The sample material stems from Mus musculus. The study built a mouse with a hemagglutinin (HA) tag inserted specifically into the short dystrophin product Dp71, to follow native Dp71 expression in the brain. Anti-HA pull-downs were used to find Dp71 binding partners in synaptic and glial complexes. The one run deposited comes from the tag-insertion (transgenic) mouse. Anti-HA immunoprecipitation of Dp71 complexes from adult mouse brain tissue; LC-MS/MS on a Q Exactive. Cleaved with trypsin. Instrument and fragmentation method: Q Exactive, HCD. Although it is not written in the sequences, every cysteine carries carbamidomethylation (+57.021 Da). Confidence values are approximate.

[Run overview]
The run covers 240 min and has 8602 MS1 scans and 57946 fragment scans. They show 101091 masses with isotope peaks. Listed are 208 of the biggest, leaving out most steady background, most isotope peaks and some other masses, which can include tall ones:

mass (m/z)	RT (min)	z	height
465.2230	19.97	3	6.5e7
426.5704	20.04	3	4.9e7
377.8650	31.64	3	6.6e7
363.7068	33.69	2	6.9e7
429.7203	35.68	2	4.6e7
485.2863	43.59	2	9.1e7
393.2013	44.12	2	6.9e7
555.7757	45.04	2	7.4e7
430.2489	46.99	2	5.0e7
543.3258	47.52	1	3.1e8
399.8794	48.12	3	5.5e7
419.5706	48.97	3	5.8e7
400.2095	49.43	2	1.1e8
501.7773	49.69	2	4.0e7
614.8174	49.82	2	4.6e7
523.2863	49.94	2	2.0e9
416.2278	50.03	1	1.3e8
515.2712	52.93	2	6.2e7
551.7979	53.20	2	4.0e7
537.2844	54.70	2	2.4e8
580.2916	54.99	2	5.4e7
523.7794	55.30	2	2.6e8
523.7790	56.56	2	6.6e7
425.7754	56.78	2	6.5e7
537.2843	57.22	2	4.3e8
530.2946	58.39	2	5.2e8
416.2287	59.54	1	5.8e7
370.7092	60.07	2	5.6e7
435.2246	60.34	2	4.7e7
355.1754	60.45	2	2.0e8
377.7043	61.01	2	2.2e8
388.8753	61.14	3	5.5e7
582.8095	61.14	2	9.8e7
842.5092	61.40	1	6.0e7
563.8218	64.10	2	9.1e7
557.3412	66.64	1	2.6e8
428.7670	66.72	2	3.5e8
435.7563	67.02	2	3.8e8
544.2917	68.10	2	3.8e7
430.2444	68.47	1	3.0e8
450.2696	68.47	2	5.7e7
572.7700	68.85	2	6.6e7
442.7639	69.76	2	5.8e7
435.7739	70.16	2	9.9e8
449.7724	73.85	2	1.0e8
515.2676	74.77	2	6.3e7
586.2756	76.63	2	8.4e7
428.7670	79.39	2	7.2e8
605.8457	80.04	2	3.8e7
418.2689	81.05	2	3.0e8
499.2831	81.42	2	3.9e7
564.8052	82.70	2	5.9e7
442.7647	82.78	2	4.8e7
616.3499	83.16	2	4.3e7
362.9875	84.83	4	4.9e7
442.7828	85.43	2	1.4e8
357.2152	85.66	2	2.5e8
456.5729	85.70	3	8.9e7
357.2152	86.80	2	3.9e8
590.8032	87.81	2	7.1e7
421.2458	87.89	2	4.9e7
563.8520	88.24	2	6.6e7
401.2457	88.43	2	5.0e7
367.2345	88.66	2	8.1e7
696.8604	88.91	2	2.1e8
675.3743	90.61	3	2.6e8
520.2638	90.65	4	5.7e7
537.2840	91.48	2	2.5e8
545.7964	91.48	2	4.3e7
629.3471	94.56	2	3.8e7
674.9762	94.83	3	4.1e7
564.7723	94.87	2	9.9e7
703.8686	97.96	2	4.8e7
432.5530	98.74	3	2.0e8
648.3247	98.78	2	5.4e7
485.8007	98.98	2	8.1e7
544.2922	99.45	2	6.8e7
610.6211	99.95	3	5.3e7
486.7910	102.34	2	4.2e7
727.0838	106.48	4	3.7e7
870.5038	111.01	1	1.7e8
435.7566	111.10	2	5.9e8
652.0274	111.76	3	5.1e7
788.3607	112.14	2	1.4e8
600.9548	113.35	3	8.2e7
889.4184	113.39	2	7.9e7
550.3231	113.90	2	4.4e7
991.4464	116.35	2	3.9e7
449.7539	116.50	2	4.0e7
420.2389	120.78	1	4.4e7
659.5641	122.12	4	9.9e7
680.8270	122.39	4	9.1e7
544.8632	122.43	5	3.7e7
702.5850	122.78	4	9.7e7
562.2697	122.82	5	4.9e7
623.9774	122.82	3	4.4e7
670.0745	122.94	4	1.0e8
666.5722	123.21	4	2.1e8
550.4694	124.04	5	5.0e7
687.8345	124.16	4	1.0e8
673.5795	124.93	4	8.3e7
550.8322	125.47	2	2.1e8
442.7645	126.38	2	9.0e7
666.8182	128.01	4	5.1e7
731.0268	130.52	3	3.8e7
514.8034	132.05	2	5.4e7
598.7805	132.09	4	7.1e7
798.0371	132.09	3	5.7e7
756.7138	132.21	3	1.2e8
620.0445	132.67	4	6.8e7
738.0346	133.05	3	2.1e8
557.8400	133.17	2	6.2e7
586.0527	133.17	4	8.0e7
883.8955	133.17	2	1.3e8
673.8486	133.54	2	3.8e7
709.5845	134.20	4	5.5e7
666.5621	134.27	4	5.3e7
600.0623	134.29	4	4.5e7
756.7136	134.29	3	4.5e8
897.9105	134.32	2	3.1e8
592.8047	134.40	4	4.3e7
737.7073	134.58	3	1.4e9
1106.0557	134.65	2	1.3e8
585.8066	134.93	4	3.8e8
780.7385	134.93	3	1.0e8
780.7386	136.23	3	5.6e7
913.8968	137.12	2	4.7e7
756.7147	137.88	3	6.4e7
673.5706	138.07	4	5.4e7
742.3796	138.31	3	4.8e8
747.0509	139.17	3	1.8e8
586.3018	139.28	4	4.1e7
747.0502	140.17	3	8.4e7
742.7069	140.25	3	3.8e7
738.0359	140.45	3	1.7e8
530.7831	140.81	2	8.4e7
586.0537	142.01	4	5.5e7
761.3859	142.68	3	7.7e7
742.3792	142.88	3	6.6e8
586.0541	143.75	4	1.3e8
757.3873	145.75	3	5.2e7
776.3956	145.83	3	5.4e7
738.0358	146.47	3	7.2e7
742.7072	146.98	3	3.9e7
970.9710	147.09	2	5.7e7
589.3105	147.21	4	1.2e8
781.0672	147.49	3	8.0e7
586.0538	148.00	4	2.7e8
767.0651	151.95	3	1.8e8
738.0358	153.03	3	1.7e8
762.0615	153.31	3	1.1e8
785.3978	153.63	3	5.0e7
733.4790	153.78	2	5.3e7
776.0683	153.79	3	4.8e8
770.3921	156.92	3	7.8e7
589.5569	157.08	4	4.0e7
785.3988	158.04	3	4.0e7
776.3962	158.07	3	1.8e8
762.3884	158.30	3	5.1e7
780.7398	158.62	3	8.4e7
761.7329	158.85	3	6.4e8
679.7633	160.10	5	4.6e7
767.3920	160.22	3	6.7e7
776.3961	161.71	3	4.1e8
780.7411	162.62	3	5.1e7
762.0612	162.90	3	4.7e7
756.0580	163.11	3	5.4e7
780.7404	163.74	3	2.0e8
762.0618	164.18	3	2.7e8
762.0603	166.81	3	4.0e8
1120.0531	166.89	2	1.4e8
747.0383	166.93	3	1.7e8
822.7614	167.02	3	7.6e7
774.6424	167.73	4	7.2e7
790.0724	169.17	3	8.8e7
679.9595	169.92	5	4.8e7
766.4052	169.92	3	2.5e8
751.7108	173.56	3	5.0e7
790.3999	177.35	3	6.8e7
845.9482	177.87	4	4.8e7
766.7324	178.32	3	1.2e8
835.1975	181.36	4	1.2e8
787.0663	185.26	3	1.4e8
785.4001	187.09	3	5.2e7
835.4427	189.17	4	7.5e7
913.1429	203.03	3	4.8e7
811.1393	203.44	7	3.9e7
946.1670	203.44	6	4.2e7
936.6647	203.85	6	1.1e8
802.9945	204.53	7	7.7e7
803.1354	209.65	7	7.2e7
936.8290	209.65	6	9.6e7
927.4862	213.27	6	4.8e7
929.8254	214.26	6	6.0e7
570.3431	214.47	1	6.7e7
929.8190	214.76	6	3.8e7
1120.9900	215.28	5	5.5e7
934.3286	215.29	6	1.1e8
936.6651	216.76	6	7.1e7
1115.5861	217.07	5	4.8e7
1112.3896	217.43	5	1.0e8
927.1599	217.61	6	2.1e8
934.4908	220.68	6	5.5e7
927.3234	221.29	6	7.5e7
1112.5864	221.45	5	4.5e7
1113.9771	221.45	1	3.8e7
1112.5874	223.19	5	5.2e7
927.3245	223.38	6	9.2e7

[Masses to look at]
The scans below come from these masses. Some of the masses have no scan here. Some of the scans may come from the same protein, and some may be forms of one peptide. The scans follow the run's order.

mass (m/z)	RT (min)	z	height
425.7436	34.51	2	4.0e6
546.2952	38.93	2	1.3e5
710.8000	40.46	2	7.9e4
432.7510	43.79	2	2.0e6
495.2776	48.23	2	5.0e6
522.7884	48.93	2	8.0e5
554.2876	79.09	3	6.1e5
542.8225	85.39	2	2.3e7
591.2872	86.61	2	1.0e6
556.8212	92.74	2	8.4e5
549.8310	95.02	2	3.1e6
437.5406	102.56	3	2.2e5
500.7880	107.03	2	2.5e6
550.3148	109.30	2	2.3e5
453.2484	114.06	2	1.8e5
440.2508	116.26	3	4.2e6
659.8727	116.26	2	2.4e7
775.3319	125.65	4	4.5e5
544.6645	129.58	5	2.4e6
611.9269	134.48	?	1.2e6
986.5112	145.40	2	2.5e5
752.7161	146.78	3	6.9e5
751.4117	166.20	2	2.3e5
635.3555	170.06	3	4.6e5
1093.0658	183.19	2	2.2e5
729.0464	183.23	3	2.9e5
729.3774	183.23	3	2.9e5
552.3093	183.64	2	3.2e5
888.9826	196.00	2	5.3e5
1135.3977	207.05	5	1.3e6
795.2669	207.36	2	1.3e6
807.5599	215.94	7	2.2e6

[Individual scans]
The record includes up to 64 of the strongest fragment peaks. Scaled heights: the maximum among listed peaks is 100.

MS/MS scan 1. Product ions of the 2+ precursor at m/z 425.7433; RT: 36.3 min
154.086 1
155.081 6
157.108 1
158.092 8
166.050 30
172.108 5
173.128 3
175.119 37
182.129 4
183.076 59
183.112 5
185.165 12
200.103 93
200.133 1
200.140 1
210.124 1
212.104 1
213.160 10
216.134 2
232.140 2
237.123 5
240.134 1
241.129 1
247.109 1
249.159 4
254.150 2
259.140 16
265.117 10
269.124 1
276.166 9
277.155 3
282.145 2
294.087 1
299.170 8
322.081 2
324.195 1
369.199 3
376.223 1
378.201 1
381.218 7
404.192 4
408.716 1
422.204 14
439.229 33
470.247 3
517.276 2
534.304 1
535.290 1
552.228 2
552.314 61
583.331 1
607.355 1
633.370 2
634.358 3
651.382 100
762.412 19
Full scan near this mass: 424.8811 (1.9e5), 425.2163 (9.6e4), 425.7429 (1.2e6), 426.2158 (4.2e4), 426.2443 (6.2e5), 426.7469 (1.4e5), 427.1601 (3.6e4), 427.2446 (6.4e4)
Proposed peptides:
1) AQVIYTR (prob. 99%)
Source protein: Small ribosomal subunit protein eS25 (Rps25, P62852)
Ions assigned: [(157.108, "y1-H2O+"), (158.092, "y1-NH3+"), (172.108, "a2+"), (175.119, "y1+"), (183.076, "b2-NH3+"), (185.165, "internal VI-CO"), (200.103, "b2+"), (213.160, "internal VI"), (237.123, "internal YT-CO"), (247.109, "internal YT-H2O"), (249.159, "internal IY-CO"), (259.140, "y2-NH3+"), (265.117, "internal YT"), (276.166, "y2+"), (277.155, "internal IY"), (282.145, "b3-NH3+"), (299.170, "b3+"), (376.223, "internal VIY"), (378.201, "internal IYT"), (381.218, "y6-H2O++"), (422.204, "y3-NH3+"), (439.229, "y3+"), (534.304, "y4-H2O+"), (535.290, "y4-NH3+"), (552.314, "y4+"), (633.370, "y5-H2O+"), (634.358, "y5-NH3+"), (651.382, "y5+"), (762.412, "y6-NH3+")]

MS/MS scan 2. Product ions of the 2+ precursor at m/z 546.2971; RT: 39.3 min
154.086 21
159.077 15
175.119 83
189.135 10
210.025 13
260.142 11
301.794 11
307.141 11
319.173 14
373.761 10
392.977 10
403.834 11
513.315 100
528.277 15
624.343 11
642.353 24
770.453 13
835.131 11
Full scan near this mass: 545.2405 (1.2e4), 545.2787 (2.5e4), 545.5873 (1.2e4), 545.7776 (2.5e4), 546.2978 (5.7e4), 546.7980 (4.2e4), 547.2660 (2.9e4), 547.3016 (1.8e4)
Proposed peptides:
1) TGYKEPGIAR (prob. 99%)
Source protein: Slit homolog 1 protein (Slit1, Q80TR4)
Ions assigned: [(159.077, "b2+"), (175.119, "y1+"), (513.315, "y5+"), (624.343, "y6-H2O+"), (642.353, "y6+"), (770.453, "y7+")]

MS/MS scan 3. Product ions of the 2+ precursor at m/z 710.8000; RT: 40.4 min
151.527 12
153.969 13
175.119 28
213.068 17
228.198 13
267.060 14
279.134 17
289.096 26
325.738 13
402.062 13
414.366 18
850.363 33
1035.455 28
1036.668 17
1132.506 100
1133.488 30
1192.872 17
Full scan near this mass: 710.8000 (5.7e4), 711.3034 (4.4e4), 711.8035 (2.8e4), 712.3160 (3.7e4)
Proposed peptides:
1) GACPGQGCCQGLR (prob. 90%)
Source protein: Slit homolog 1 protein (Slit1, Q80TR4)
Ions assigned: [(175.119, "y1+"), (289.096, "b3+"), (850.363, "y7+"), (1035.455, "y9+"), (1132.506, "y10+")]

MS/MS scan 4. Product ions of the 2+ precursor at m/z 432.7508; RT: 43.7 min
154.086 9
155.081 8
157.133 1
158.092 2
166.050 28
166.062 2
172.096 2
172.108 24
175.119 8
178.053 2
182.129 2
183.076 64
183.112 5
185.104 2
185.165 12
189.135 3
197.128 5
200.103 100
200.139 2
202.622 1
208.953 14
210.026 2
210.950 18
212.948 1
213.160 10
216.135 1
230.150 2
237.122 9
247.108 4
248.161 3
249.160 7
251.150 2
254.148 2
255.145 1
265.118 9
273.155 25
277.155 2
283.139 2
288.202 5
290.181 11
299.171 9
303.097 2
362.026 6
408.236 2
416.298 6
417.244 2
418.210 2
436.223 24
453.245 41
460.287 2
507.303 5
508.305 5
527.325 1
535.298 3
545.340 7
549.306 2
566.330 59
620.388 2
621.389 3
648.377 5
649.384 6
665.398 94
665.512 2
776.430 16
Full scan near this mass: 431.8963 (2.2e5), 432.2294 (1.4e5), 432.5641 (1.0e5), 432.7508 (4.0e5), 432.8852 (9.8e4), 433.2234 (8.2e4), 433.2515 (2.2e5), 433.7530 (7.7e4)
Against scan 1, the neutral mass is about 14.02 Da heavier. The peaks in common include that scan's b2+ and b3+. Moved by the same mass: scan 1's y1+ to 189.135, y2+ to 290.181, y3+ to 453.245, y4+ to 566.330, y5+ to 665.398.
Proposed peptides:
1) AQVIYTR[+14.0157] (prob. 85%)
Source protein: Small ribosomal subunit protein eS25 (Rps25, P62852)
Ions assigned: [(172.108, "a2+"), (183.076, "b2-NH3+"), (185.165, "internal VI-CO"), (189.135, "y1+"), (200.103, "b2+"), (213.160, "internal VI"), (237.122, "internal YT-CO"), (247.108, "internal YT-H2O"), (249.160, "internal IY-CO"), (265.118, "internal YT"), (273.155, "y2-NH3+"), (277.155, "internal IY"), (290.181, "y2+"), (299.171, "b3+"), (436.223, "y3-NH3+"), (453.245, "y3+"), (549.306, "y4-NH3+"), (566.330, "y4+"), (648.377, "y5-NH3+"), (665.398, "y5+"), (776.430, "y6-NH3+")]

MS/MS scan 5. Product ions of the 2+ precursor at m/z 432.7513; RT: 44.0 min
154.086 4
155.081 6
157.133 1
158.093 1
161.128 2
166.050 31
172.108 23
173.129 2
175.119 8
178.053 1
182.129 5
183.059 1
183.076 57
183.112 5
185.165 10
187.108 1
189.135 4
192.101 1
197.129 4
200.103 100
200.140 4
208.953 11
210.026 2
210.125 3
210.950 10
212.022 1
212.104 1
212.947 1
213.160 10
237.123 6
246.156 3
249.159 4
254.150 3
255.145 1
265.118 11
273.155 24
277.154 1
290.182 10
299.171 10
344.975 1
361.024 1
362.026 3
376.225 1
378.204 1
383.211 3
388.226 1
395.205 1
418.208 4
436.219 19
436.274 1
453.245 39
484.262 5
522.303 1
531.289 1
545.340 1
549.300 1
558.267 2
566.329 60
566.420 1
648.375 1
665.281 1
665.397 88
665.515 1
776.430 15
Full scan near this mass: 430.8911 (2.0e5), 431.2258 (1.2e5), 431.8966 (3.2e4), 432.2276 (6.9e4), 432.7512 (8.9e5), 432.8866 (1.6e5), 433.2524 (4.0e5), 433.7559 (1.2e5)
Same precursor as scan 4 and at about the same time. The peaks in common include scan 4's b2+, b3+, y1+, y2+, y3+, y4+ and y5+.
Proposed peptides:
1) AQVIYTR[+14.0157] (prob. 85%)
Source protein: Small ribosomal subunit protein eS25 (Rps25, P62852)
Ions assigned: [(172.108, "a2+"), (183.076, "b2-NH3+"), (185.165, "internal VI-CO"), (189.135, "y1+"), (200.103, "b2+"), (213.160, "internal VI"), (237.123, "internal YT-CO"), (249.159, "internal IY-CO"), (265.118, "internal YT"), (273.155, "y2-NH3+"), (277.154, "internal IY"), (290.182, "y2+"), (299.171, "b3+"), (376.225, "internal VIY"), (378.204, "internal IYT"), (388.226, "y6-H2O++"), (436.219, "y3-NH3+"), (453.245, "y3+"), (549.300, "y4-NH3+"), (566.329, "y4+"), (648.375, "y5-NH3+"), (665.397, "y5+"), (776.430, "y6-NH3+")]

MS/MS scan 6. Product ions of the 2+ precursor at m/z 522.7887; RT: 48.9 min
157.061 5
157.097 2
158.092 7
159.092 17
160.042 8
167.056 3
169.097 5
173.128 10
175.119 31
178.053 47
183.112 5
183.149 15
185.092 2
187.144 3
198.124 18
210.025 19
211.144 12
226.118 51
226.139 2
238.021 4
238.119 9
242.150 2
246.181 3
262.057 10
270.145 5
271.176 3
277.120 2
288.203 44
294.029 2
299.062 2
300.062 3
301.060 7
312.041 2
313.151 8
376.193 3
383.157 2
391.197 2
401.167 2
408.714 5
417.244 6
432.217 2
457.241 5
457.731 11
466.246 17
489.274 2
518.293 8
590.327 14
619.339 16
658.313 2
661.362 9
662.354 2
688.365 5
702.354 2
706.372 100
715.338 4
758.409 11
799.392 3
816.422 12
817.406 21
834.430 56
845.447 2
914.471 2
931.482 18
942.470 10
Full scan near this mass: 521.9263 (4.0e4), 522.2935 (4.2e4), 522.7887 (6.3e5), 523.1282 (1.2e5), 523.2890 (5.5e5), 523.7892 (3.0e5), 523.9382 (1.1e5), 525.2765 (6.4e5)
Proposed peptides:
1) IPQSTTELR (prob. 99%)
Source protein: Slit homolog 1 protein (Slit1, Q80TR4)
Ions assigned: [(158.092, "y1-NH3+"), (175.119, "y1+"), (183.149, "a2+"), (198.124, "internal PQ-CO"), (211.144, "b2+"), (226.118, "internal PQ"), (271.176, "y2-NH3+"), (288.203, "y2+"), (313.151, "internal PQS"), (408.714, "y7-H2O++"), (417.244, "y3+"), (457.241, "y8-H2O++"), (457.731, "y8-NH3++"), (466.246, "y8++"), (518.293, "y4+"), (619.339, "y5+"), (688.365, "y6-H2O+"), (706.372, "y6+"), (816.422, "y7-H2O+"), (817.406, "y7-NH3+"), (834.430, "y7+"), (931.482, "y8+")]

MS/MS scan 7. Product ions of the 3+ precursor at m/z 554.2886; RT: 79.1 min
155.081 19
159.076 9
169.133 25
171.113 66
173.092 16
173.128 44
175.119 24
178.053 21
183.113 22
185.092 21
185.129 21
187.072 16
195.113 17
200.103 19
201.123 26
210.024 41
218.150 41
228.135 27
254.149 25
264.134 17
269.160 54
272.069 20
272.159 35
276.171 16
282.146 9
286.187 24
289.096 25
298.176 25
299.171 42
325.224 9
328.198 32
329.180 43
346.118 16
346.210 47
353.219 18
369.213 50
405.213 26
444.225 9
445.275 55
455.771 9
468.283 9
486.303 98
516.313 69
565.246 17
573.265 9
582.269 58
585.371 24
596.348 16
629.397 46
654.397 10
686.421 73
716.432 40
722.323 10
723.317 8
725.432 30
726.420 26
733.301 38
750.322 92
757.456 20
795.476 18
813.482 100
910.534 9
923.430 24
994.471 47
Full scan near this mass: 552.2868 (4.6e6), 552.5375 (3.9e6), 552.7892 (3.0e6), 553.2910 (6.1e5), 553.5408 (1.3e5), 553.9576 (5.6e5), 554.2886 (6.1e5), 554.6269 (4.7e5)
Proposed peptides:
1) KFECQGPPSLAVQAK as its M+1 isotope (prob. 99%)
Source protein: Slit homolog 1 protein (Slit1, Q80TR4)
Ions assigned: [(201.123, "y2-NH3+"), (218.150, "y2+"), (254.149, "internal SLA-H2O"), (264.134, "internal PPS-H2O"), (272.159, "internal SLA"), (276.171, "b2+"), (282.146, "internal PPS"), (298.176, "internal PSL"), (299.171, "internal AVQ"), (328.198, "y3-H2O+"), (329.180, "y3-NH3+"), (346.118, "internal CQG"), (346.210, "y3+"), (369.213, "internal PSLA"), (405.213, "b3+"), (445.275, "y4+"), (455.771, "y9++"), (468.283, "internal PSLAV"), (516.313, "y5+"), (565.246, "b4+"), (629.397, "y6+"), (716.432, "y7+"), (722.323, "a6+"), (733.301, "b6-NH3+"), (750.322, "b6+"), (795.476, "y8-H2O+"), (813.482, "y8+"), (910.534, "y9+")]

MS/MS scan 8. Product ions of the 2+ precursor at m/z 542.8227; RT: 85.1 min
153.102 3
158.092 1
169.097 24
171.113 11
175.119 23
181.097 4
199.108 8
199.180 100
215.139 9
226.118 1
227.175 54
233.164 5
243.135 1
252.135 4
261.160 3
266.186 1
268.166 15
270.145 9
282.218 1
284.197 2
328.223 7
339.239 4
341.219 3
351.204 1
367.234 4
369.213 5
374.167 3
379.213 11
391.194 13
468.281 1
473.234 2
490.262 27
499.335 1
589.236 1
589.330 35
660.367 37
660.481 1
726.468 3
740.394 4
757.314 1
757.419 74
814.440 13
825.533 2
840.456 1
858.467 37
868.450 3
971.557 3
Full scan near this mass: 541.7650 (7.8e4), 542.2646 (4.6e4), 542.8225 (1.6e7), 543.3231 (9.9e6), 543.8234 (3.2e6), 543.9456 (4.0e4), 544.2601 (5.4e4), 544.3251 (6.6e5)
Proposed peptides:
1) LITPAVVSER (prob. 99%)
Source protein: Small ribosomal subunit protein eS25 (Rps25, P62852)
Ions assigned: [(158.092, "y1-NH3+"), (169.097, "internal PA"), (171.113, "internal AV"), (175.119, "y1+"), (181.097, "internal TP-H2O"), (199.108, "internal TP"), (199.180, "a2+"), (215.139, "internal IT"), (227.175, "b2+"), (252.135, "internal TPA-H2O"), (268.166, "internal PAV"), (270.145, "internal TPA"), (328.223, "b3+"), (367.234, "internal PAVV"), (369.213, "internal TPAV"), (374.167, "y3-NH3+"), (379.213, "y7++"), (391.194, "y3+"), (473.234, "y4-NH3+"), (490.262, "y4+"), (589.330, "y5+"), (660.367, "y6+"), (740.394, "y7-NH3+"), (757.419, "y7+"), (840.456, "y8-H2O+"), (858.467, "y8+"), (971.557, "y9+")]

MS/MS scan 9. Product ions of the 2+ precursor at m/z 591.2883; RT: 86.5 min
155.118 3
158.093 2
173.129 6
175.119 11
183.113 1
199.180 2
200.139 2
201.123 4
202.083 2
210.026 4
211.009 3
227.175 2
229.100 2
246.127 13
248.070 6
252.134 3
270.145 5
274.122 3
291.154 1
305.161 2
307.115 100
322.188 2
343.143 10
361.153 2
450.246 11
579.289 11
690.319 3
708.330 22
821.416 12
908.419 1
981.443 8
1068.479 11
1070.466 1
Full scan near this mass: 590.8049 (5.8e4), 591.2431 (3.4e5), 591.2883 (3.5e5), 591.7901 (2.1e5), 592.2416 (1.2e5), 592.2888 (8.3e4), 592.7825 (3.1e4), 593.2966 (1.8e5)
Proposed peptides:
1) ISCIEEGAFR (prob. 99%)
Source protein: Slit homolog 1 protein (Slit1, Q80TR4)
Ions assigned: [(158.093, "y1-NH3+"), (173.129, "a2+"), (175.119, "y1+"), (183.113, "b2-H2O+"), (201.123, "b2+"), (246.127, "internal CI-CO"), (248.070, "internal SC"), (274.122, "internal CI"), (305.161, "y2-NH3+"), (322.188, "y2+"), (343.143, "b3-H2O+"), (361.153, "b3+"), (450.246, "y4+"), (579.289, "y5+"), (690.319, "y6-H2O+"), (708.330, "y6+"), (821.416, "y7+"), (981.443, "y8+"), (1068.479, "y9+")]

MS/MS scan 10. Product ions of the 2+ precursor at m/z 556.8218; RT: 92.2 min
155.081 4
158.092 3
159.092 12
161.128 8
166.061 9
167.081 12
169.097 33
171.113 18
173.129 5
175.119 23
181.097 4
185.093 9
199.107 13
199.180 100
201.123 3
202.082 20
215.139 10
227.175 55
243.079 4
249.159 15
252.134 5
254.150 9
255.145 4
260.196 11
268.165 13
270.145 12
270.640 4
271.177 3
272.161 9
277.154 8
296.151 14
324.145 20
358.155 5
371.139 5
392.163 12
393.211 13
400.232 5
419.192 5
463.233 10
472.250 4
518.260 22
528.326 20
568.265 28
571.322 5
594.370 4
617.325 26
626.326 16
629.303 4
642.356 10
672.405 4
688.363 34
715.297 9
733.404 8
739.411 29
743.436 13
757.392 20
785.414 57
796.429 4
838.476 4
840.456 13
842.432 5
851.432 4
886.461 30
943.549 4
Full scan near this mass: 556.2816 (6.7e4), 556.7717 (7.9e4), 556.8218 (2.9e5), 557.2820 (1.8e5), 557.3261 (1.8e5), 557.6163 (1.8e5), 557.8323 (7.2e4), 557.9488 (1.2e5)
Relative to scan 8, this peptide measures about 28.00 Da heavier. Recurring here: that scan's b2+ and y1+. Shifted by that mass: that scan's y3+ to 419.192, y4+ to 518.260, y5+ to 617.325, y6+ to 688.363, y7+ to 785.414.
Proposed peptides:
1) LITPAVVS[+27.9949]ER (prob. 90%)
Source protein: Small ribosomal subunit protein eS25 (Rps25, P62852)
Ions assigned: [(158.092, "y1-NH3+"), (169.097, "internal PA"), (171.113, "internal AV"), (175.119, "y1+"), (181.097, "internal TP-H2O"), (199.107, "internal TP"), (199.180, "a2+"), (215.139, "internal IT"), (227.175, "b2+"), (252.134, "internal TPA-H2O"), (268.165, "internal PAV"), (270.145, "internal TPA"), (393.211, "y7++"), (419.192, "y3+"), (518.260, "y4+"), (617.325, "y5+"), (688.363, "y6+"), (785.414, "y7+"), (886.461, "y8+")]

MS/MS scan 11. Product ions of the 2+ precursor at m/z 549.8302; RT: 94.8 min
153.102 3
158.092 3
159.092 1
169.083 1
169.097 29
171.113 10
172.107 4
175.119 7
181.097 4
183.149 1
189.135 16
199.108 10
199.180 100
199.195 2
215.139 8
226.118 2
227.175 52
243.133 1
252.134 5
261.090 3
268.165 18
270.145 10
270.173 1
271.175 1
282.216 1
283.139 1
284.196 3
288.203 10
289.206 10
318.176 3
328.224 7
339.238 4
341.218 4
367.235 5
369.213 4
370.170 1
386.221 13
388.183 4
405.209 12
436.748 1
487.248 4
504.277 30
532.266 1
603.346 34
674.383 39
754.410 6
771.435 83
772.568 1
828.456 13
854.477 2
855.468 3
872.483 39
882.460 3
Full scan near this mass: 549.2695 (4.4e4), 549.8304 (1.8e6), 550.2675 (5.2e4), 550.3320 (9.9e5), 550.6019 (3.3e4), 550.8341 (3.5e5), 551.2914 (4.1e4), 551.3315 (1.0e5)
Relative to scan 8, the neutral mass is about 14.01 Da heavier. Recurring here: scan 8's b2+, b3+ and y1+. Shifted by that mass: scan 8's y3+ to 405.209, y4+ to 504.277, y5+ to 603.346, y6+ to 674.383, y7+ to 771.435.
Proposed peptides:
1) LITPAVVSE[+14.0157]R (prob. 70%)
2) LITPAVVSER[+14.0157] (prob. 20%)
Localization is not certain.
Source protein: Small ribosomal subunit protein eS25 (Rps25, P62852)
Ions assigned (top candidate): [(158.092, "y1-NH3+"), (169.097, "internal PA"), (171.113, "internal AV"), (175.119, "y1+"), (181.097, "internal TP-H2O"), (199.108, "internal TP"), (199.180, "a2+"), (215.139, "internal IT"), (227.175, "b2+"), (252.134, "internal TPA-H2O"), (268.165, "internal PAV"), (270.145, "internal TPA"), (318.176, "y2+"), (328.224, "b3+"), (367.235, "internal PAVV"), (369.213, "internal TPAV"), (386.221, "y7++"), (388.183, "y3-NH3+"), (405.209, "y3+"), (436.748, "y8++"), (487.248, "y4-NH3+"), (504.277, "y4+"), (603.346, "y5+"), (674.383, "y6+"), (754.410, "y7-NH3+"), (771.435, "y7+"), (854.477, "y8-H2O+"), (872.483, "y8+")]

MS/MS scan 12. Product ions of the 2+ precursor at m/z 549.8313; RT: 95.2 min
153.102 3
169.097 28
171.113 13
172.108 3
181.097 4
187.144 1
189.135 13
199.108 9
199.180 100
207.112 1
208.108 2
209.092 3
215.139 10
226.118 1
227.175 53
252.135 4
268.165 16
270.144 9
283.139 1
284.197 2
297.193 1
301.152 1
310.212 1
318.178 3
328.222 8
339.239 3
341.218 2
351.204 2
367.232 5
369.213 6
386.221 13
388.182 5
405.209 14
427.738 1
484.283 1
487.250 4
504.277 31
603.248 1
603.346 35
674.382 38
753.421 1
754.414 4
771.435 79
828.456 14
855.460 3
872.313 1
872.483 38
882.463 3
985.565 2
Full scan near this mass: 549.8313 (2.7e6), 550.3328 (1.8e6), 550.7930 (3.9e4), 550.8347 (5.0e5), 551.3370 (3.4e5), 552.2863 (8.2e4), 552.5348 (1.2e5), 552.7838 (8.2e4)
Relative to scan 8, the neutral mass is about 14.02 Da heavier. The peaks in common include scan 8's b2+ and b3+. Shifted by that mass: scan 8's y1+ to 189.135, y3+ to 405.209, y4+ to 504.277, y5+ to 603.346, y6+ to 674.382.
Proposed peptides:
1) LITPAVVSER[+14.0157] (prob. 85%)
Source protein: Small ribosomal subunit protein eS25 (Rps25, P62852)
Ions assigned: [(169.097, "internal PA"), (171.113, "internal AV"), (172.108, "y1-NH3+"), (181.097, "internal TP-H2O"), (187.144, "internal IT-CO"), (189.135, "y1+"), (199.108, "internal TP"), (199.180, "a2+"), (215.139, "internal IT"), (227.175, "b2+"), (252.135, "internal TPA-H2O"), (268.165, "internal PAV"), (270.144, "internal TPA"), (301.152, "y2-NH3+"), (310.212, "b3-H2O+"), (318.178, "y2+"), (328.222, "b3+"), (367.232, "internal PAVV"), (369.213, "internal TPAV"), (386.221, "y7++"), (388.182, "y3-NH3+"), (405.209, "y3+"), (427.738, "y8-H2O++"), (484.283, "y9-H2O++"), (487.250, "y4-NH3+"), (504.277, "y4+"), (603.346, "y5+"), (674.382, "y6+"), (753.421, "y7-H2O+"), (754.414, "y7-NH3+"), (771.435, "y7+"), (855.460, "y8-NH3+"), (872.483, "y8+"), (985.565, "y9+")]

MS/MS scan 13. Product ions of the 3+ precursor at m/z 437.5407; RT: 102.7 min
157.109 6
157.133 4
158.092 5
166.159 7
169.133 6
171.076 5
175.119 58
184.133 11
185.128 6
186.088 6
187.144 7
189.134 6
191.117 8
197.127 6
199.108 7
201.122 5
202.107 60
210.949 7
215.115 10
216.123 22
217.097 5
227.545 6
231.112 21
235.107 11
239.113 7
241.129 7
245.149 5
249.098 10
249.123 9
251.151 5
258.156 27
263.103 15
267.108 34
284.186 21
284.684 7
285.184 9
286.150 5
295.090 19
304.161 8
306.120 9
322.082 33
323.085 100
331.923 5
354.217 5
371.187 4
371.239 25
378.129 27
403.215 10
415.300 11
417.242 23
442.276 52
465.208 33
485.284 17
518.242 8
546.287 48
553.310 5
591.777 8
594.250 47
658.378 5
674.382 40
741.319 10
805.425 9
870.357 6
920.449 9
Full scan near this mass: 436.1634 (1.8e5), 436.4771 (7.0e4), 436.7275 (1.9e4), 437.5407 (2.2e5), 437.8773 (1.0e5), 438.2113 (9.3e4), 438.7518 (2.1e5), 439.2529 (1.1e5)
Proposed peptides:
1) GAFDDMKELER (prob. 99%)
Source protein: Slit homolog 1 protein (Slit1, Q80TR4)
Ions assigned: [(157.109, "y1-H2O+"), (158.092, "y1-NH3+"), (175.119, "y1+"), (286.150, "y2-H2O+"), (304.161, "y2+"), (378.129, "internal FDD"), (403.215, "y6++"), (417.242, "y3+"), (518.242, "y8++"), (546.287, "y4+"), (591.777, "y9++"), (674.382, "y5+"), (805.425, "y6+"), (920.449, "y7+")]

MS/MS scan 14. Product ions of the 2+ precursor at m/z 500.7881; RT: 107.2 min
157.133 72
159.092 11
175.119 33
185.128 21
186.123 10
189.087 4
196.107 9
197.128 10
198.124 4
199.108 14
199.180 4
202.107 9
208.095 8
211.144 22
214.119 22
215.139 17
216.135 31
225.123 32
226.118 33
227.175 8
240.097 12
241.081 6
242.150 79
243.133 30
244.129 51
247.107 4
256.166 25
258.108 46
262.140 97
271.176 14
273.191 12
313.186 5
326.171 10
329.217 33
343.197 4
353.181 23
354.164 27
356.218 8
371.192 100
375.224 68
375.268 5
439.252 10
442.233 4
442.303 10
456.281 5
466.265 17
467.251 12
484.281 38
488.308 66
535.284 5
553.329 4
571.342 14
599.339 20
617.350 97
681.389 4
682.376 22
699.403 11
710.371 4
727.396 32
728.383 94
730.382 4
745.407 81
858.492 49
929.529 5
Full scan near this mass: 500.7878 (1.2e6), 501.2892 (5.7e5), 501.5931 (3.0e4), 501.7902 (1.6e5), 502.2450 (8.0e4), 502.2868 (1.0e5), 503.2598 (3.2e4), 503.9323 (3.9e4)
Proposed peptides:
1) AALQELLS[+27.9949]K (prob. 90%)
Source protein: Small ribosomal subunit protein eS25 (Rps25, P62852)
Ions assigned: [(157.133, "internal AL-CO"), (185.128, "internal AL"), (199.180, "internal LL-CO"), (215.139, "internal EL-CO"), (225.123, "internal EL-H2O"), (227.175, "internal LL"), (240.097, "internal QE-H2O"), (242.150, "internal LQ"), (243.133, "internal EL"), (244.129, "y2-H2O+"), (256.166, "b3+"), (258.108, "internal QE"), (262.140, "y2+"), (313.186, "internal ALQ"), (353.181, "internal LQE-H2O"), (356.218, "internal ELL"), (371.192, "internal LQE"), (375.224, "y3+"), (488.308, "y4+"), (599.339, "y5-H2O+"), (617.350, "y5+"), (727.396, "y6-H2O+"), (728.383, "y6-NH3+"), (745.407, "y6+"), (858.492, "y7+"), (929.529, "y8+")]

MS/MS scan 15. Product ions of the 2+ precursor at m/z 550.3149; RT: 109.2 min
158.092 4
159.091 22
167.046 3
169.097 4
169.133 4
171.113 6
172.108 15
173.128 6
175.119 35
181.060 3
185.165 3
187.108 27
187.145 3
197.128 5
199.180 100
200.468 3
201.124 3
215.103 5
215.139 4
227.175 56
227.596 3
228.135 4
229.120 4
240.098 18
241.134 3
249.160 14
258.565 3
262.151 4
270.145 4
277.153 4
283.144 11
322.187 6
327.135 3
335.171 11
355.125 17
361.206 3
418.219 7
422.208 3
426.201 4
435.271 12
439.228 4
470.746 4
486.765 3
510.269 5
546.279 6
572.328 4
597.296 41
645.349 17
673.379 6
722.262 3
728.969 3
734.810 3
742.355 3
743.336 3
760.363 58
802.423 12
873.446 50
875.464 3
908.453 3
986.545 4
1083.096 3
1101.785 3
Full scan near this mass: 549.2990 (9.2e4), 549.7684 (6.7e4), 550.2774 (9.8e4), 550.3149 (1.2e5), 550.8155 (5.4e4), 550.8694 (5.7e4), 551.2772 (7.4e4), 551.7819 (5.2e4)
Proposed peptides:
1) LLIYSASYR[+14.0157] (prob. 75%)
Source protein: Immunoglobulin kappa chain variable 6-17 (Igkv6-17, P01633), if the peptide is right
Ions assigned: [(172.108, "y1-NH3+"), (199.180, "a2+"), (227.175, "b2+"), (249.160, "internal IY-CO"), (277.153, "internal IY"), (335.171, "y2-NH3+"), (422.208, "y3-NH3+"), (439.228, "y3+"), (510.269, "y4+"), (597.296, "y5+"), (742.355, "y6-H2O+"), (743.336, "y6-NH3+"), (760.363, "y6+"), (873.446, "y7+"), (986.545, "y8+")]

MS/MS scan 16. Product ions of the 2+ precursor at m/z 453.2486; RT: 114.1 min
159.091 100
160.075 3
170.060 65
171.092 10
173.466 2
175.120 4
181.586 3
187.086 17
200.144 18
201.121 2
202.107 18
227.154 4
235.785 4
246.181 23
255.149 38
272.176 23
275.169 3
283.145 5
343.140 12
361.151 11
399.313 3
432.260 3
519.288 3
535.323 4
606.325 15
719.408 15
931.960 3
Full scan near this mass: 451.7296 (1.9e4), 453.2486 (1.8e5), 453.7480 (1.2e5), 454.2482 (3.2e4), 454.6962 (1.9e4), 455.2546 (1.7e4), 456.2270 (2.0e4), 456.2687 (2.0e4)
Proposed peptides:
1) WLSSWVK (prob. 99%)
Source protein: Slit homolog 1 protein (Slit1, Q80TR4)
Ions assigned: [(159.091, "immonium W"), (201.121, "internal LS"), (246.181, "y2+"), (272.176, "a2+"), (343.140, "internal SSW-H2O"), (361.151, "internal SSW"), (432.260, "y3+"), (519.288, "y4+"), (606.325, "y5+"), (719.408, "y6+")]

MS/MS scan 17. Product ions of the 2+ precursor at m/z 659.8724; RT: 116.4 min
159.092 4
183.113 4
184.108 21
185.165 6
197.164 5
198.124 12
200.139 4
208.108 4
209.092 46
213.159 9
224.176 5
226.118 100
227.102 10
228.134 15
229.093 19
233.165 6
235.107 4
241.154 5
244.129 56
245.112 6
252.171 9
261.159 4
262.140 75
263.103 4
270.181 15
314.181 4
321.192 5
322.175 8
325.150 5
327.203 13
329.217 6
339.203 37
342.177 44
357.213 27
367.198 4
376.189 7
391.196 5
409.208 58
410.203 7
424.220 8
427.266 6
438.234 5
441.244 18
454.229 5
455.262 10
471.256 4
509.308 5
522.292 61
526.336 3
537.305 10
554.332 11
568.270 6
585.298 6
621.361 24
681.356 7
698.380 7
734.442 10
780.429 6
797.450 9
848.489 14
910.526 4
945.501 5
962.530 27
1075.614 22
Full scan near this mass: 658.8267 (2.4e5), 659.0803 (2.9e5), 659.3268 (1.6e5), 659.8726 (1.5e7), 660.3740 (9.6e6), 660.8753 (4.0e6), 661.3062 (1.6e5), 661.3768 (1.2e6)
Proposed peptides:
1) DKLNNLVLFDK (prob. 99%)
Source protein: Small ribosomal subunit protein eS25 (Rps25, P62852)
Ions assigned: [(185.165, "internal LV-CO"), (200.139, "internal LN-CO"), (213.159, "internal LV"), (226.118, "b2-H2O+"), (227.102, "b2-NH3+"), (228.134, "internal LN"), (229.093, "internal NN"), (233.165, "internal LF-CO"), (235.107, "internal FD-CO"), (244.129, "b2+"), (245.112, "y2-NH3+"), (261.159, "internal LF"), (262.140, "y2+"), (263.103, "internal FD"), (327.203, "internal NLV"), (329.217, "a3+"), (339.203, "b3-H2O+"), (342.177, "internal LNN"), (357.213, "b3+"), (376.189, "internal LFD"), (391.196, "y3-H2O+"), (409.208, "y3+"), (441.244, "internal NNLV"), (454.229, "b4-NH3+"), (455.262, "internal LNNL"), (471.256, "b4+"), (522.292, "y4+"), (568.270, "b5-NH3+"), (585.298, "b5+"), (621.361, "y5+"), (681.356, "b6-NH3+"), (698.380, "b6+"), (734.442, "y6+"), (780.429, "b7-NH3+"), (797.450, "b7+"), (848.489, "y7+"), (945.501, "y8-NH3+"), (962.530, "y8+"), (1075.614, "y9+")]

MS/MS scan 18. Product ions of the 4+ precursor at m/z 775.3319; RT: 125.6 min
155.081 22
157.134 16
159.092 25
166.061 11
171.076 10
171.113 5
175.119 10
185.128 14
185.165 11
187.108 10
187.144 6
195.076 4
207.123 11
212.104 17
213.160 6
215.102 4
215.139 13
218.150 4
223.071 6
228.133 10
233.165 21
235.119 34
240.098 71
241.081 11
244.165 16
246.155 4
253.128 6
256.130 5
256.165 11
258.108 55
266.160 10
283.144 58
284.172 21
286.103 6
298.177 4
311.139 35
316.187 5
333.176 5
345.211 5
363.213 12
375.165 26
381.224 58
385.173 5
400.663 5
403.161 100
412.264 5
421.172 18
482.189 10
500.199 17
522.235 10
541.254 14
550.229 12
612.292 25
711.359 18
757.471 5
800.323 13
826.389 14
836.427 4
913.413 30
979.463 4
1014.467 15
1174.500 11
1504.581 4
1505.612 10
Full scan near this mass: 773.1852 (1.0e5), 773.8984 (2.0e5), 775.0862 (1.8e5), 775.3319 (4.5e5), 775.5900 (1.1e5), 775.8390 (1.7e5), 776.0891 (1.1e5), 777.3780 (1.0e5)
Proposed peptides:
1) EQYFIPGTEDYHLN[+0.9840]SECTSDVACPHK (prob. 85%)
2) EQYFIPGTEDYHLNSECTSDVACPHK as its M+1 isotope (prob. 5%)
Deamidation and a 13C precursor both add about 1 Da.
Source protein: Slit homolog 1 protein (Slit1, Q80TR4)
Ions assigned (top candidate): [(155.081, "internal PG"), (171.113, "internal VA"), (187.108, "internal DV-CO"), (207.123, "internal PH-CO"), (215.102, "internal DV"), (235.119, "internal PH"), (240.098, "b2-H2O+"), (241.081, "b2-NH3+"), (256.130, "internal PGT"), (258.108, "b2+"), (266.160, "y2-H2O+"), (283.144, "internal YF-CO"), (284.172, "y2+"), (311.139, "internal YF"), (363.213, "y3-H2O+"), (381.224, "y3+"), (385.173, "internal PGTE"), (403.161, "b3-H2O+"), (421.172, "b3+"), (500.199, "internal PGTED"), (541.254, "y4+"), (550.229, "b4-H2O+"), (612.292, "y5+"), (711.359, "y6+"), (826.389, "y7+"), (913.413, "y8+"), (1014.467, "y9+"), (1174.500, "y10+"), (1505.612, "y13+")]

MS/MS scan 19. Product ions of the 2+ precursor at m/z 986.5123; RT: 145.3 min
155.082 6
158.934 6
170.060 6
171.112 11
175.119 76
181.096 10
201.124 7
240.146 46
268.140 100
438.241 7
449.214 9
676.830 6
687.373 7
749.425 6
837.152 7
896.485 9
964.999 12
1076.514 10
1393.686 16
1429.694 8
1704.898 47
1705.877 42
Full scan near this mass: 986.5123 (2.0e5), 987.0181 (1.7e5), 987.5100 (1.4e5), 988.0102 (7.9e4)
Proposed peptides:
1) [-17.0265]-QRPTIGLFTQCSGPASLR (prob. 90%)
Source protein: Slit homolog 1 protein (Slit1, Q80TR4)
Ions assigned: [(155.082, "internal GP"), (171.112, "internal IG"), (175.119, "y1+"), (201.124, "internal SL"), (240.146, "a2+"), (268.140, "b2+"), (449.214, "b4-NH3+"), (687.373, "y7+"), (749.425, "b7+"), (896.485, "b8+"), (1076.514, "y10+"), (1393.686, "y13+"), (1429.694, "b13+"), (1704.898, "y16+")]

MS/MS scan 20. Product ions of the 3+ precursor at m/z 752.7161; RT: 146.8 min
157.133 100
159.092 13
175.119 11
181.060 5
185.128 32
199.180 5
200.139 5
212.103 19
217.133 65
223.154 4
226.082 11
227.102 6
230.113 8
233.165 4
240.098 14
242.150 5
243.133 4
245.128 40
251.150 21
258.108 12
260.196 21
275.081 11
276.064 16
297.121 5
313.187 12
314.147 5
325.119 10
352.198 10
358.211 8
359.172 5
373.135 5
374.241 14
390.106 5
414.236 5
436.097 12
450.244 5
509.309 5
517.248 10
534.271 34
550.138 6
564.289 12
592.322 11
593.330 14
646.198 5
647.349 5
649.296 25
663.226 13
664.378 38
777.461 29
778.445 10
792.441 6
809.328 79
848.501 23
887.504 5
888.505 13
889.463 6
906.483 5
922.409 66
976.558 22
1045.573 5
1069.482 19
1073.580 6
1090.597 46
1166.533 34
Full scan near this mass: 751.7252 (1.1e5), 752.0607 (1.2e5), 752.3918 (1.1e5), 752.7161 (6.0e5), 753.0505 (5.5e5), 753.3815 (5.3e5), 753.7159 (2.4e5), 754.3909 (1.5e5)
Proposed peptides:
1) AIQTLHLAQNPFICDCNLK (prob. 99%)
Source protein: Slit homolog 1 protein (Slit1, Q80TR4)
Ions assigned: [(157.133, "a2+"), (185.128, "b2+"), (212.103, "internal NP"), (217.133, "internal PF-CO"), (223.154, "internal LH-CO"), (230.113, "internal QT"), (242.150, "internal IQ"), (245.128, "internal PF"), (251.150, "internal LH"), (260.196, "y2+"), (275.081, "internal CN"), (276.064, "internal CD"), (313.187, "b3+"), (314.147, "internal AQN"), (352.198, "internal TLH"), (358.211, "internal PFI"), (359.172, "internal NPF"), (374.241, "y3+"), (390.106, "internal DCN"), (414.236, "b4+"), (436.097, "internal CDC"), (450.244, "internal HLAQ"), (509.309, "b5-H2O+"), (517.248, "y4-NH3+"), (534.271, "y4+"), (550.138, "internal CDCN"), (647.349, "b6-NH3+"), (649.296, "y5+"), (664.378, "b6+"), (777.461, "b7+"), (809.328, "y6+"), (848.501, "b8+"), (922.409, "y7+"), (976.558, "b9+"), (1069.482, "y8+"), (1073.580, "b10-NH3+"), (1090.597, "b10+"), (1166.533, "y9+")]

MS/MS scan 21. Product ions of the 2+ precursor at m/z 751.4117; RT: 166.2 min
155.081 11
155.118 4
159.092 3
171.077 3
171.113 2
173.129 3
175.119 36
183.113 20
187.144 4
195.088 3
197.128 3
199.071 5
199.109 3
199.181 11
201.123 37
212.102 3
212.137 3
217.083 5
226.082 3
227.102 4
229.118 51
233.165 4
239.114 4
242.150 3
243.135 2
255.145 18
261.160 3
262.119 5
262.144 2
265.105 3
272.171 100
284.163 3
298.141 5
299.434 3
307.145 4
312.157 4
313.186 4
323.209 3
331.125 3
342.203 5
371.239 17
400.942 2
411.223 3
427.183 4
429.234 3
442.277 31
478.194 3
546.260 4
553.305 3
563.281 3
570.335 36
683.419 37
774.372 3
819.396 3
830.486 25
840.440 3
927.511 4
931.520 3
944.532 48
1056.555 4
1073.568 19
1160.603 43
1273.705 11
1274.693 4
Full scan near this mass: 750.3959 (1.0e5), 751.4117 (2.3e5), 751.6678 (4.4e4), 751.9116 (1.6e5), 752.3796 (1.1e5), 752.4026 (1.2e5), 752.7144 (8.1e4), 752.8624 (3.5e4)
Proposed peptides:
1) LDLSENFLQAVPR (prob. 90%)
Source protein: Slit homolog 1 protein (Slit1, Q80TR4)
Ions assigned: [(171.113, "internal AV"), (175.119, "y1+"), (197.128, "internal VP"), (199.071, "internal SE-H2O"), (201.123, "a2+"), (217.083, "internal SE"), (229.118, "b2+"), (233.165, "internal FL-CO"), (242.150, "internal LQ"), (255.145, "y2-NH3+"), (261.160, "internal FL"), (262.119, "internal NF"), (272.171, "y2+"), (313.186, "internal LQA"), (331.125, "internal SEN"), (342.203, "b3+"), (371.239, "y3+"), (411.223, "b4-H2O+"), (429.234, "b4+"), (442.277, "y4+"), (478.194, "internal SENF"), (553.305, "y5-NH3+"), (570.335, "y5+"), (683.419, "y6+"), (819.396, "b7+"), (830.486, "y7+"), (927.511, "y8-NH3+"), (944.532, "y8+"), (1056.555, "y9-NH3+"), (1073.568, "y9+"), (1160.603, "y10+")]

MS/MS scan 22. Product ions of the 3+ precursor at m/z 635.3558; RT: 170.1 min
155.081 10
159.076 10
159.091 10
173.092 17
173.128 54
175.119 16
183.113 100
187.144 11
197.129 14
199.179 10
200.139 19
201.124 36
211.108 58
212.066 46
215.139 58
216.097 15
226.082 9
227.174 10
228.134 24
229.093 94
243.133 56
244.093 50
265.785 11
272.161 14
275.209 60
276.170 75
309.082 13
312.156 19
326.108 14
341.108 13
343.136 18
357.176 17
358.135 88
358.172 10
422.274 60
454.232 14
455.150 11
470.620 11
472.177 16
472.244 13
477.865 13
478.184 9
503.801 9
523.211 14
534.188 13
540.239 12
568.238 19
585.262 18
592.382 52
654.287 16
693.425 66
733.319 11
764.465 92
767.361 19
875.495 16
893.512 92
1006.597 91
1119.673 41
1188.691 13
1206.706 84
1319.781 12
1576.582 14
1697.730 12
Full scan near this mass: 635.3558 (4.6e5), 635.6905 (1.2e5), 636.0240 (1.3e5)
Proposed peptides:
1) LNNNEISILEATGLFKK (prob. 99%)
Source protein: Slit homolog 1 protein (Slit1, Q80TR4)
Ions assigned: [(155.081, "internal AT-H2O"), (159.076, "internal TG"), (173.092, "internal AT"), (173.128, "internal IS-CO"), (183.113, "internal IS-H2O"), (199.179, "internal IL-CO"), (200.139, "a2+"), (201.124, "internal IS"), (211.108, "b2-NH3+"), (215.139, "internal EI-CO"), (216.097, "internal NE-CO"), (226.082, "internal NE-H2O"), (227.174, "internal IL"), (228.134, "b2+"), (229.093, "internal NN"), (243.133, "internal EI"), (244.093, "internal NE"), (272.161, "internal TGL"), (275.209, "y2+"), (276.170, "internal FK"), (343.136, "internal NNN"), (357.176, "internal NEI"), (358.135, "internal NNE"), (422.274, "y3+"), (472.177, "internal NNNE"), (503.801, "y9++"), (568.238, "b5-NH3+"), (585.262, "b5+"), (592.382, "y5+"), (693.425, "y6+"), (764.465, "y7+"), (767.361, "b7-H2O+"), (875.495, "y8-H2O+"), (893.512, "y8+"), (1006.597, "y9+"), (1119.673, "y10+"), (1188.691, "y11-H2O+"), (1206.706, "y11+"), (1319.781, "y12+")]

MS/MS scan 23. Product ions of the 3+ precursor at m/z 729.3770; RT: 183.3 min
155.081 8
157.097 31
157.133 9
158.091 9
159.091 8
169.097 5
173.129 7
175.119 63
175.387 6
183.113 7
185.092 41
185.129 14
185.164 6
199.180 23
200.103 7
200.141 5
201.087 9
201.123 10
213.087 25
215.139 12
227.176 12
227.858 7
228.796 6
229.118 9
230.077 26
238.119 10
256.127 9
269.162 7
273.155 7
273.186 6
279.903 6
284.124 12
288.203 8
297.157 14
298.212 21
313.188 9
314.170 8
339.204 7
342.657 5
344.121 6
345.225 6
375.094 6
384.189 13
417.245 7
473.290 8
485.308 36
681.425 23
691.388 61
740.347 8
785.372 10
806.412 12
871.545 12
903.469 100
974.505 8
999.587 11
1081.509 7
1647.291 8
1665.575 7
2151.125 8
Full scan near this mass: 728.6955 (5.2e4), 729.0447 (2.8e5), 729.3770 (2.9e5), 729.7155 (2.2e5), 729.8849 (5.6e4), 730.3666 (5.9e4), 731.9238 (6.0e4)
Proposed peptides:
1) IDLSNNQIAEIAPDAFQGLR as its M+1 isotope (prob. 30%)
2) IDLSNN[+0.9840]QIAEIAPDAFQGLR (prob. 30%)
3) IDLSN[+0.9840]NQIAEIAPDAFQGLR (prob. 25%)
4) IDLSNNQ[+0.9840]IAEIAPDAFQGLR (prob. 5%)
Deamidation and a 13C precursor both add about 1 Da.
Source protein: Slit homolog 1 protein (Slit1, Q80TR4)
Ions assigned (top candidate): [(158.091, "y1-NH3+"), (175.119, "y1+"), (201.123, "a2+"), (229.118, "b2+"), (284.124, "internal APD"), (288.203, "y2+"), (313.188, "internal QIA"), (314.170, "internal IAE"), (345.225, "y3+"), (691.388, "y6+"), (785.372, "b7+"), (806.412, "y7+"), (903.469, "y8+"), (974.505, "y9+"), (1081.509, "b10-NH3+")]

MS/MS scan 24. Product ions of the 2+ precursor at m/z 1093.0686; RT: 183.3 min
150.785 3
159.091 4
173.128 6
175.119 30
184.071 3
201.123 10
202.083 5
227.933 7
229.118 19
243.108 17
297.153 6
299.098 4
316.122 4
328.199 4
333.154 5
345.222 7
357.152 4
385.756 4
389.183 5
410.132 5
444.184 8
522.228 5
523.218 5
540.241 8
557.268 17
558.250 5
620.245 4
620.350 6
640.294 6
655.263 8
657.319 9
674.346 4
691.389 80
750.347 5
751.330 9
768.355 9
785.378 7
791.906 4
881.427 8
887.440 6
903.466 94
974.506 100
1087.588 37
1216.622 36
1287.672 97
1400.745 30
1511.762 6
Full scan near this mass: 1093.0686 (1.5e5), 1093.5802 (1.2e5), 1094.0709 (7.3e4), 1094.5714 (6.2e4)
Proposed peptides:
1) IDLSNNQIAEIAPDAFQGLR (prob. 99%)
Source protein: Slit homolog 1 protein (Slit1, Q80TR4)
Ions assigned: [(175.119, "y1+"), (184.071, "internal SN-H2O"), (201.123, "a2+"), (202.083, "internal SN"), (229.118, "b2+"), (243.108, "internal NQ"), (316.122, "internal SNN"), (328.199, "y3-NH3+"), (333.154, "internal FQG"), (345.222, "y3+"), (357.152, "internal NNQ"), (444.184, "internal SNNQ"), (620.350, "y5+"), (640.294, "b6-NH3+"), (657.319, "b6+"), (691.389, "y6+"), (768.355, "b7-NH3+"), (785.378, "b7+"), (881.427, "b8-NH3+"), (903.466, "y8+"), (974.506, "y9+"), (1087.588, "y10+"), (1216.622, "y11+"), (1287.672, "y12+"), (1400.745, "y13+"), (1511.762, "y14-NH3+")]

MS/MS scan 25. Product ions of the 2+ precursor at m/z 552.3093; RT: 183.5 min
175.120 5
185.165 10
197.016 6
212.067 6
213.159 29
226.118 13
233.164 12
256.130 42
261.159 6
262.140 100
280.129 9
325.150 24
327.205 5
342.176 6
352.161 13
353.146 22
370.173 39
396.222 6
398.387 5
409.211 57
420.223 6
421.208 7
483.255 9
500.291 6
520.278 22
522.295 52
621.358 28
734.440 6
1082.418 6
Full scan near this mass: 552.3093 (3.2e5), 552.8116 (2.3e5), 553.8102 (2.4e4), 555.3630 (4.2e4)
Relative to scan 17, the neutral mass is about 215.13 Da lighter. Recurring here: scan 17's y2+, y3+, y4+, y5+ and y6+. Shifted by that mass: scan 17's b4+ to 256.130 (b2+ here), b5+ to 370.173 (b3+ here), b6+ to 483.255 (b4+ here).
Proposed peptides:
1) [+27.9949]-LNNLVLFDK (prob. 85%)
Source protein: Small ribosomal subunit protein eS25 (Rps25, P62852)
Ions assigned: [(185.165, "internal LV-CO"), (213.159, "internal LV"), (233.164, "internal LF-CO"), (256.130, "b2+"), (261.159, "internal LF"), (262.140, "y2+"), (327.205, "internal NLV"), (342.176, "a3+"), (352.161, "b3-H2O+"), (353.146, "b3-NH3+"), (370.173, "b3+"), (409.211, "y3+"), (483.255, "b4+"), (522.295, "y4+"), (621.358, "y5+"), (734.440, "y6+")]

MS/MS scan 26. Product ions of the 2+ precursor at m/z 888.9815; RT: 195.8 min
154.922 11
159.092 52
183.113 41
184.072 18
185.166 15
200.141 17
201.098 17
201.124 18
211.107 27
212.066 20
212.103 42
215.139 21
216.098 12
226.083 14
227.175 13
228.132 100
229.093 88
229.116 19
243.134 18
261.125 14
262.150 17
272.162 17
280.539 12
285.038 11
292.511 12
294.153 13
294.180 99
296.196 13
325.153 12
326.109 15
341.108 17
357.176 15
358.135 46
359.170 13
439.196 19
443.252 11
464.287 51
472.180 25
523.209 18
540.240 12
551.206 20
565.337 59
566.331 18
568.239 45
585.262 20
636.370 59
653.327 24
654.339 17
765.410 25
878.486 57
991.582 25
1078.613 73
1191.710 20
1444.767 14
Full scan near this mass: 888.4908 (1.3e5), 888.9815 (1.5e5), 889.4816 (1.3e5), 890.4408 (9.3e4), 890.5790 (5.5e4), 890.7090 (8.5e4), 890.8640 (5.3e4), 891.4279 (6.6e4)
Proposed peptides:
1) LNNNEISILEATGLFK as its M+1 isotope (prob. 99%)
Source protein: Slit homolog 1 protein (Slit1, Q80TR4)
Ions assigned: [(183.113, "internal IS-H2O"), (200.141, "a2+"), (201.098, "internal NN-CO"), (201.124, "internal IS"), (211.107, "b2-NH3+"), (215.139, "internal EI-CO"), (227.175, "internal IL"), (228.132, "b2+"), (229.093, "internal NN"), (243.134, "internal EI"), (272.162, "internal TGL"), (294.180, "y2+"), (325.153, "b3-NH3+"), (357.176, "internal NEI"), (358.135, "internal NNE"), (439.196, "b4-NH3+"), (443.252, "internal EISI"), (464.287, "y4+"), (472.180, "internal NNNE"), (565.337, "y5+"), (568.239, "b5-NH3+"), (585.262, "b5+"), (636.370, "y6+"), (765.410, "y7+"), (878.486, "y8+"), (991.582, "y9+"), (1078.613, "y10+"), (1191.710, "y11+")]

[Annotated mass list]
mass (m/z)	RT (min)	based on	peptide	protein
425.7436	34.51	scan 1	AQVIYTR	Rps25
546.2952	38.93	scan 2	TGYKEPGIAR	Slit1
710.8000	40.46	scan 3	GACPGQGCCQGLR	Slit1
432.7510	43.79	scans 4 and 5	AQVIYTR[+14.0157]	Rps25
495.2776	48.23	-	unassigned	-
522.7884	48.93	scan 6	IPQSTTELR	Slit1
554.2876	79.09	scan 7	KFECQGPPSLAVQAK as its M+1 isotope	Slit1
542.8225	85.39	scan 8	LITPAVVSER	Rps25
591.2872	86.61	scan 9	ISCIEEGAFR	Slit1
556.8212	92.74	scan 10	LITPAVVS[+27.9949]ER	Rps25
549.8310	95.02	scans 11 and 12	LITPAVVSER[+14.0157]	Rps25
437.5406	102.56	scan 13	GAFDDMKELER	Slit1
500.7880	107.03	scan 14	AALQELLS[+27.9949]K	Rps25
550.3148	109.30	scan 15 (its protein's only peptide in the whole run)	LLIYSASYR[+14.0157] (uncertain)	Igkv6-17, if the peptide is right (rests on one peptide)
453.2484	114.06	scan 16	WLSSWVK	Slit1
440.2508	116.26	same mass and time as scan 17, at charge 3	DKLNNLVLFDK	Rps25
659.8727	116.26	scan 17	DKLNNLVLFDK	Rps25
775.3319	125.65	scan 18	EQYFIPGTEDYHLN[+0.9840]SECTSDVACPHK	Slit1
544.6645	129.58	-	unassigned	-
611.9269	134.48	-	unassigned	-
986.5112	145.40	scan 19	[-17.0265]-QRPTIGLFTQCSGPASLR	Slit1
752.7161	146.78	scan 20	AIQTLHLAQNPFICDCNLK	Slit1
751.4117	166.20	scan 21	LDLSENFLQAVPR	Slit1
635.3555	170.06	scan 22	LNNNEISILEATGLFKK	Slit1
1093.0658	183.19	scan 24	IDLSNNQIAEIAPDAFQGLR	Slit1
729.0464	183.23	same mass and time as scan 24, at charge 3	IDLSNNQIAEIAPDAFQGLR	Slit1
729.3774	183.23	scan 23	IDLSNNQIAEIAPDAFQGLR as its M+1 isotope (uncertain)	Slit1
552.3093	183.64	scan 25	[+27.9949]-LNNLVLFDK	Rps25
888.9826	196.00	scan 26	LNNNEISILEATGLFK as its M+1 isotope	Slit1
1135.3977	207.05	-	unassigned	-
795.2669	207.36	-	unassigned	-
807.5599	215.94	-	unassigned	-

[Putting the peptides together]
- Scans 1, 4, 5, 8, 10, 11, 12, 14, 17 and 25: 5 peptides of Small ribosomal subunit protein eS25 (Rps25, P62852). These scans cover residues 42-52, 67-76, 86-94 and 105-111 of its 125 residues.
- Scans 2, 3, 6, 7, 9, 13, 16, 18, 19, 20, 21, 22, 23, 24 and 26: 14 peptides of Slit homolog 1 protein (Slit1, Q80TR4). These scans cover residues 103-113, 138-150, 169-178, 232-249, 338-357, 430-448, 491-516, 538-563, 876-892, 911-925 and 1487-1499 of its 1531 residues.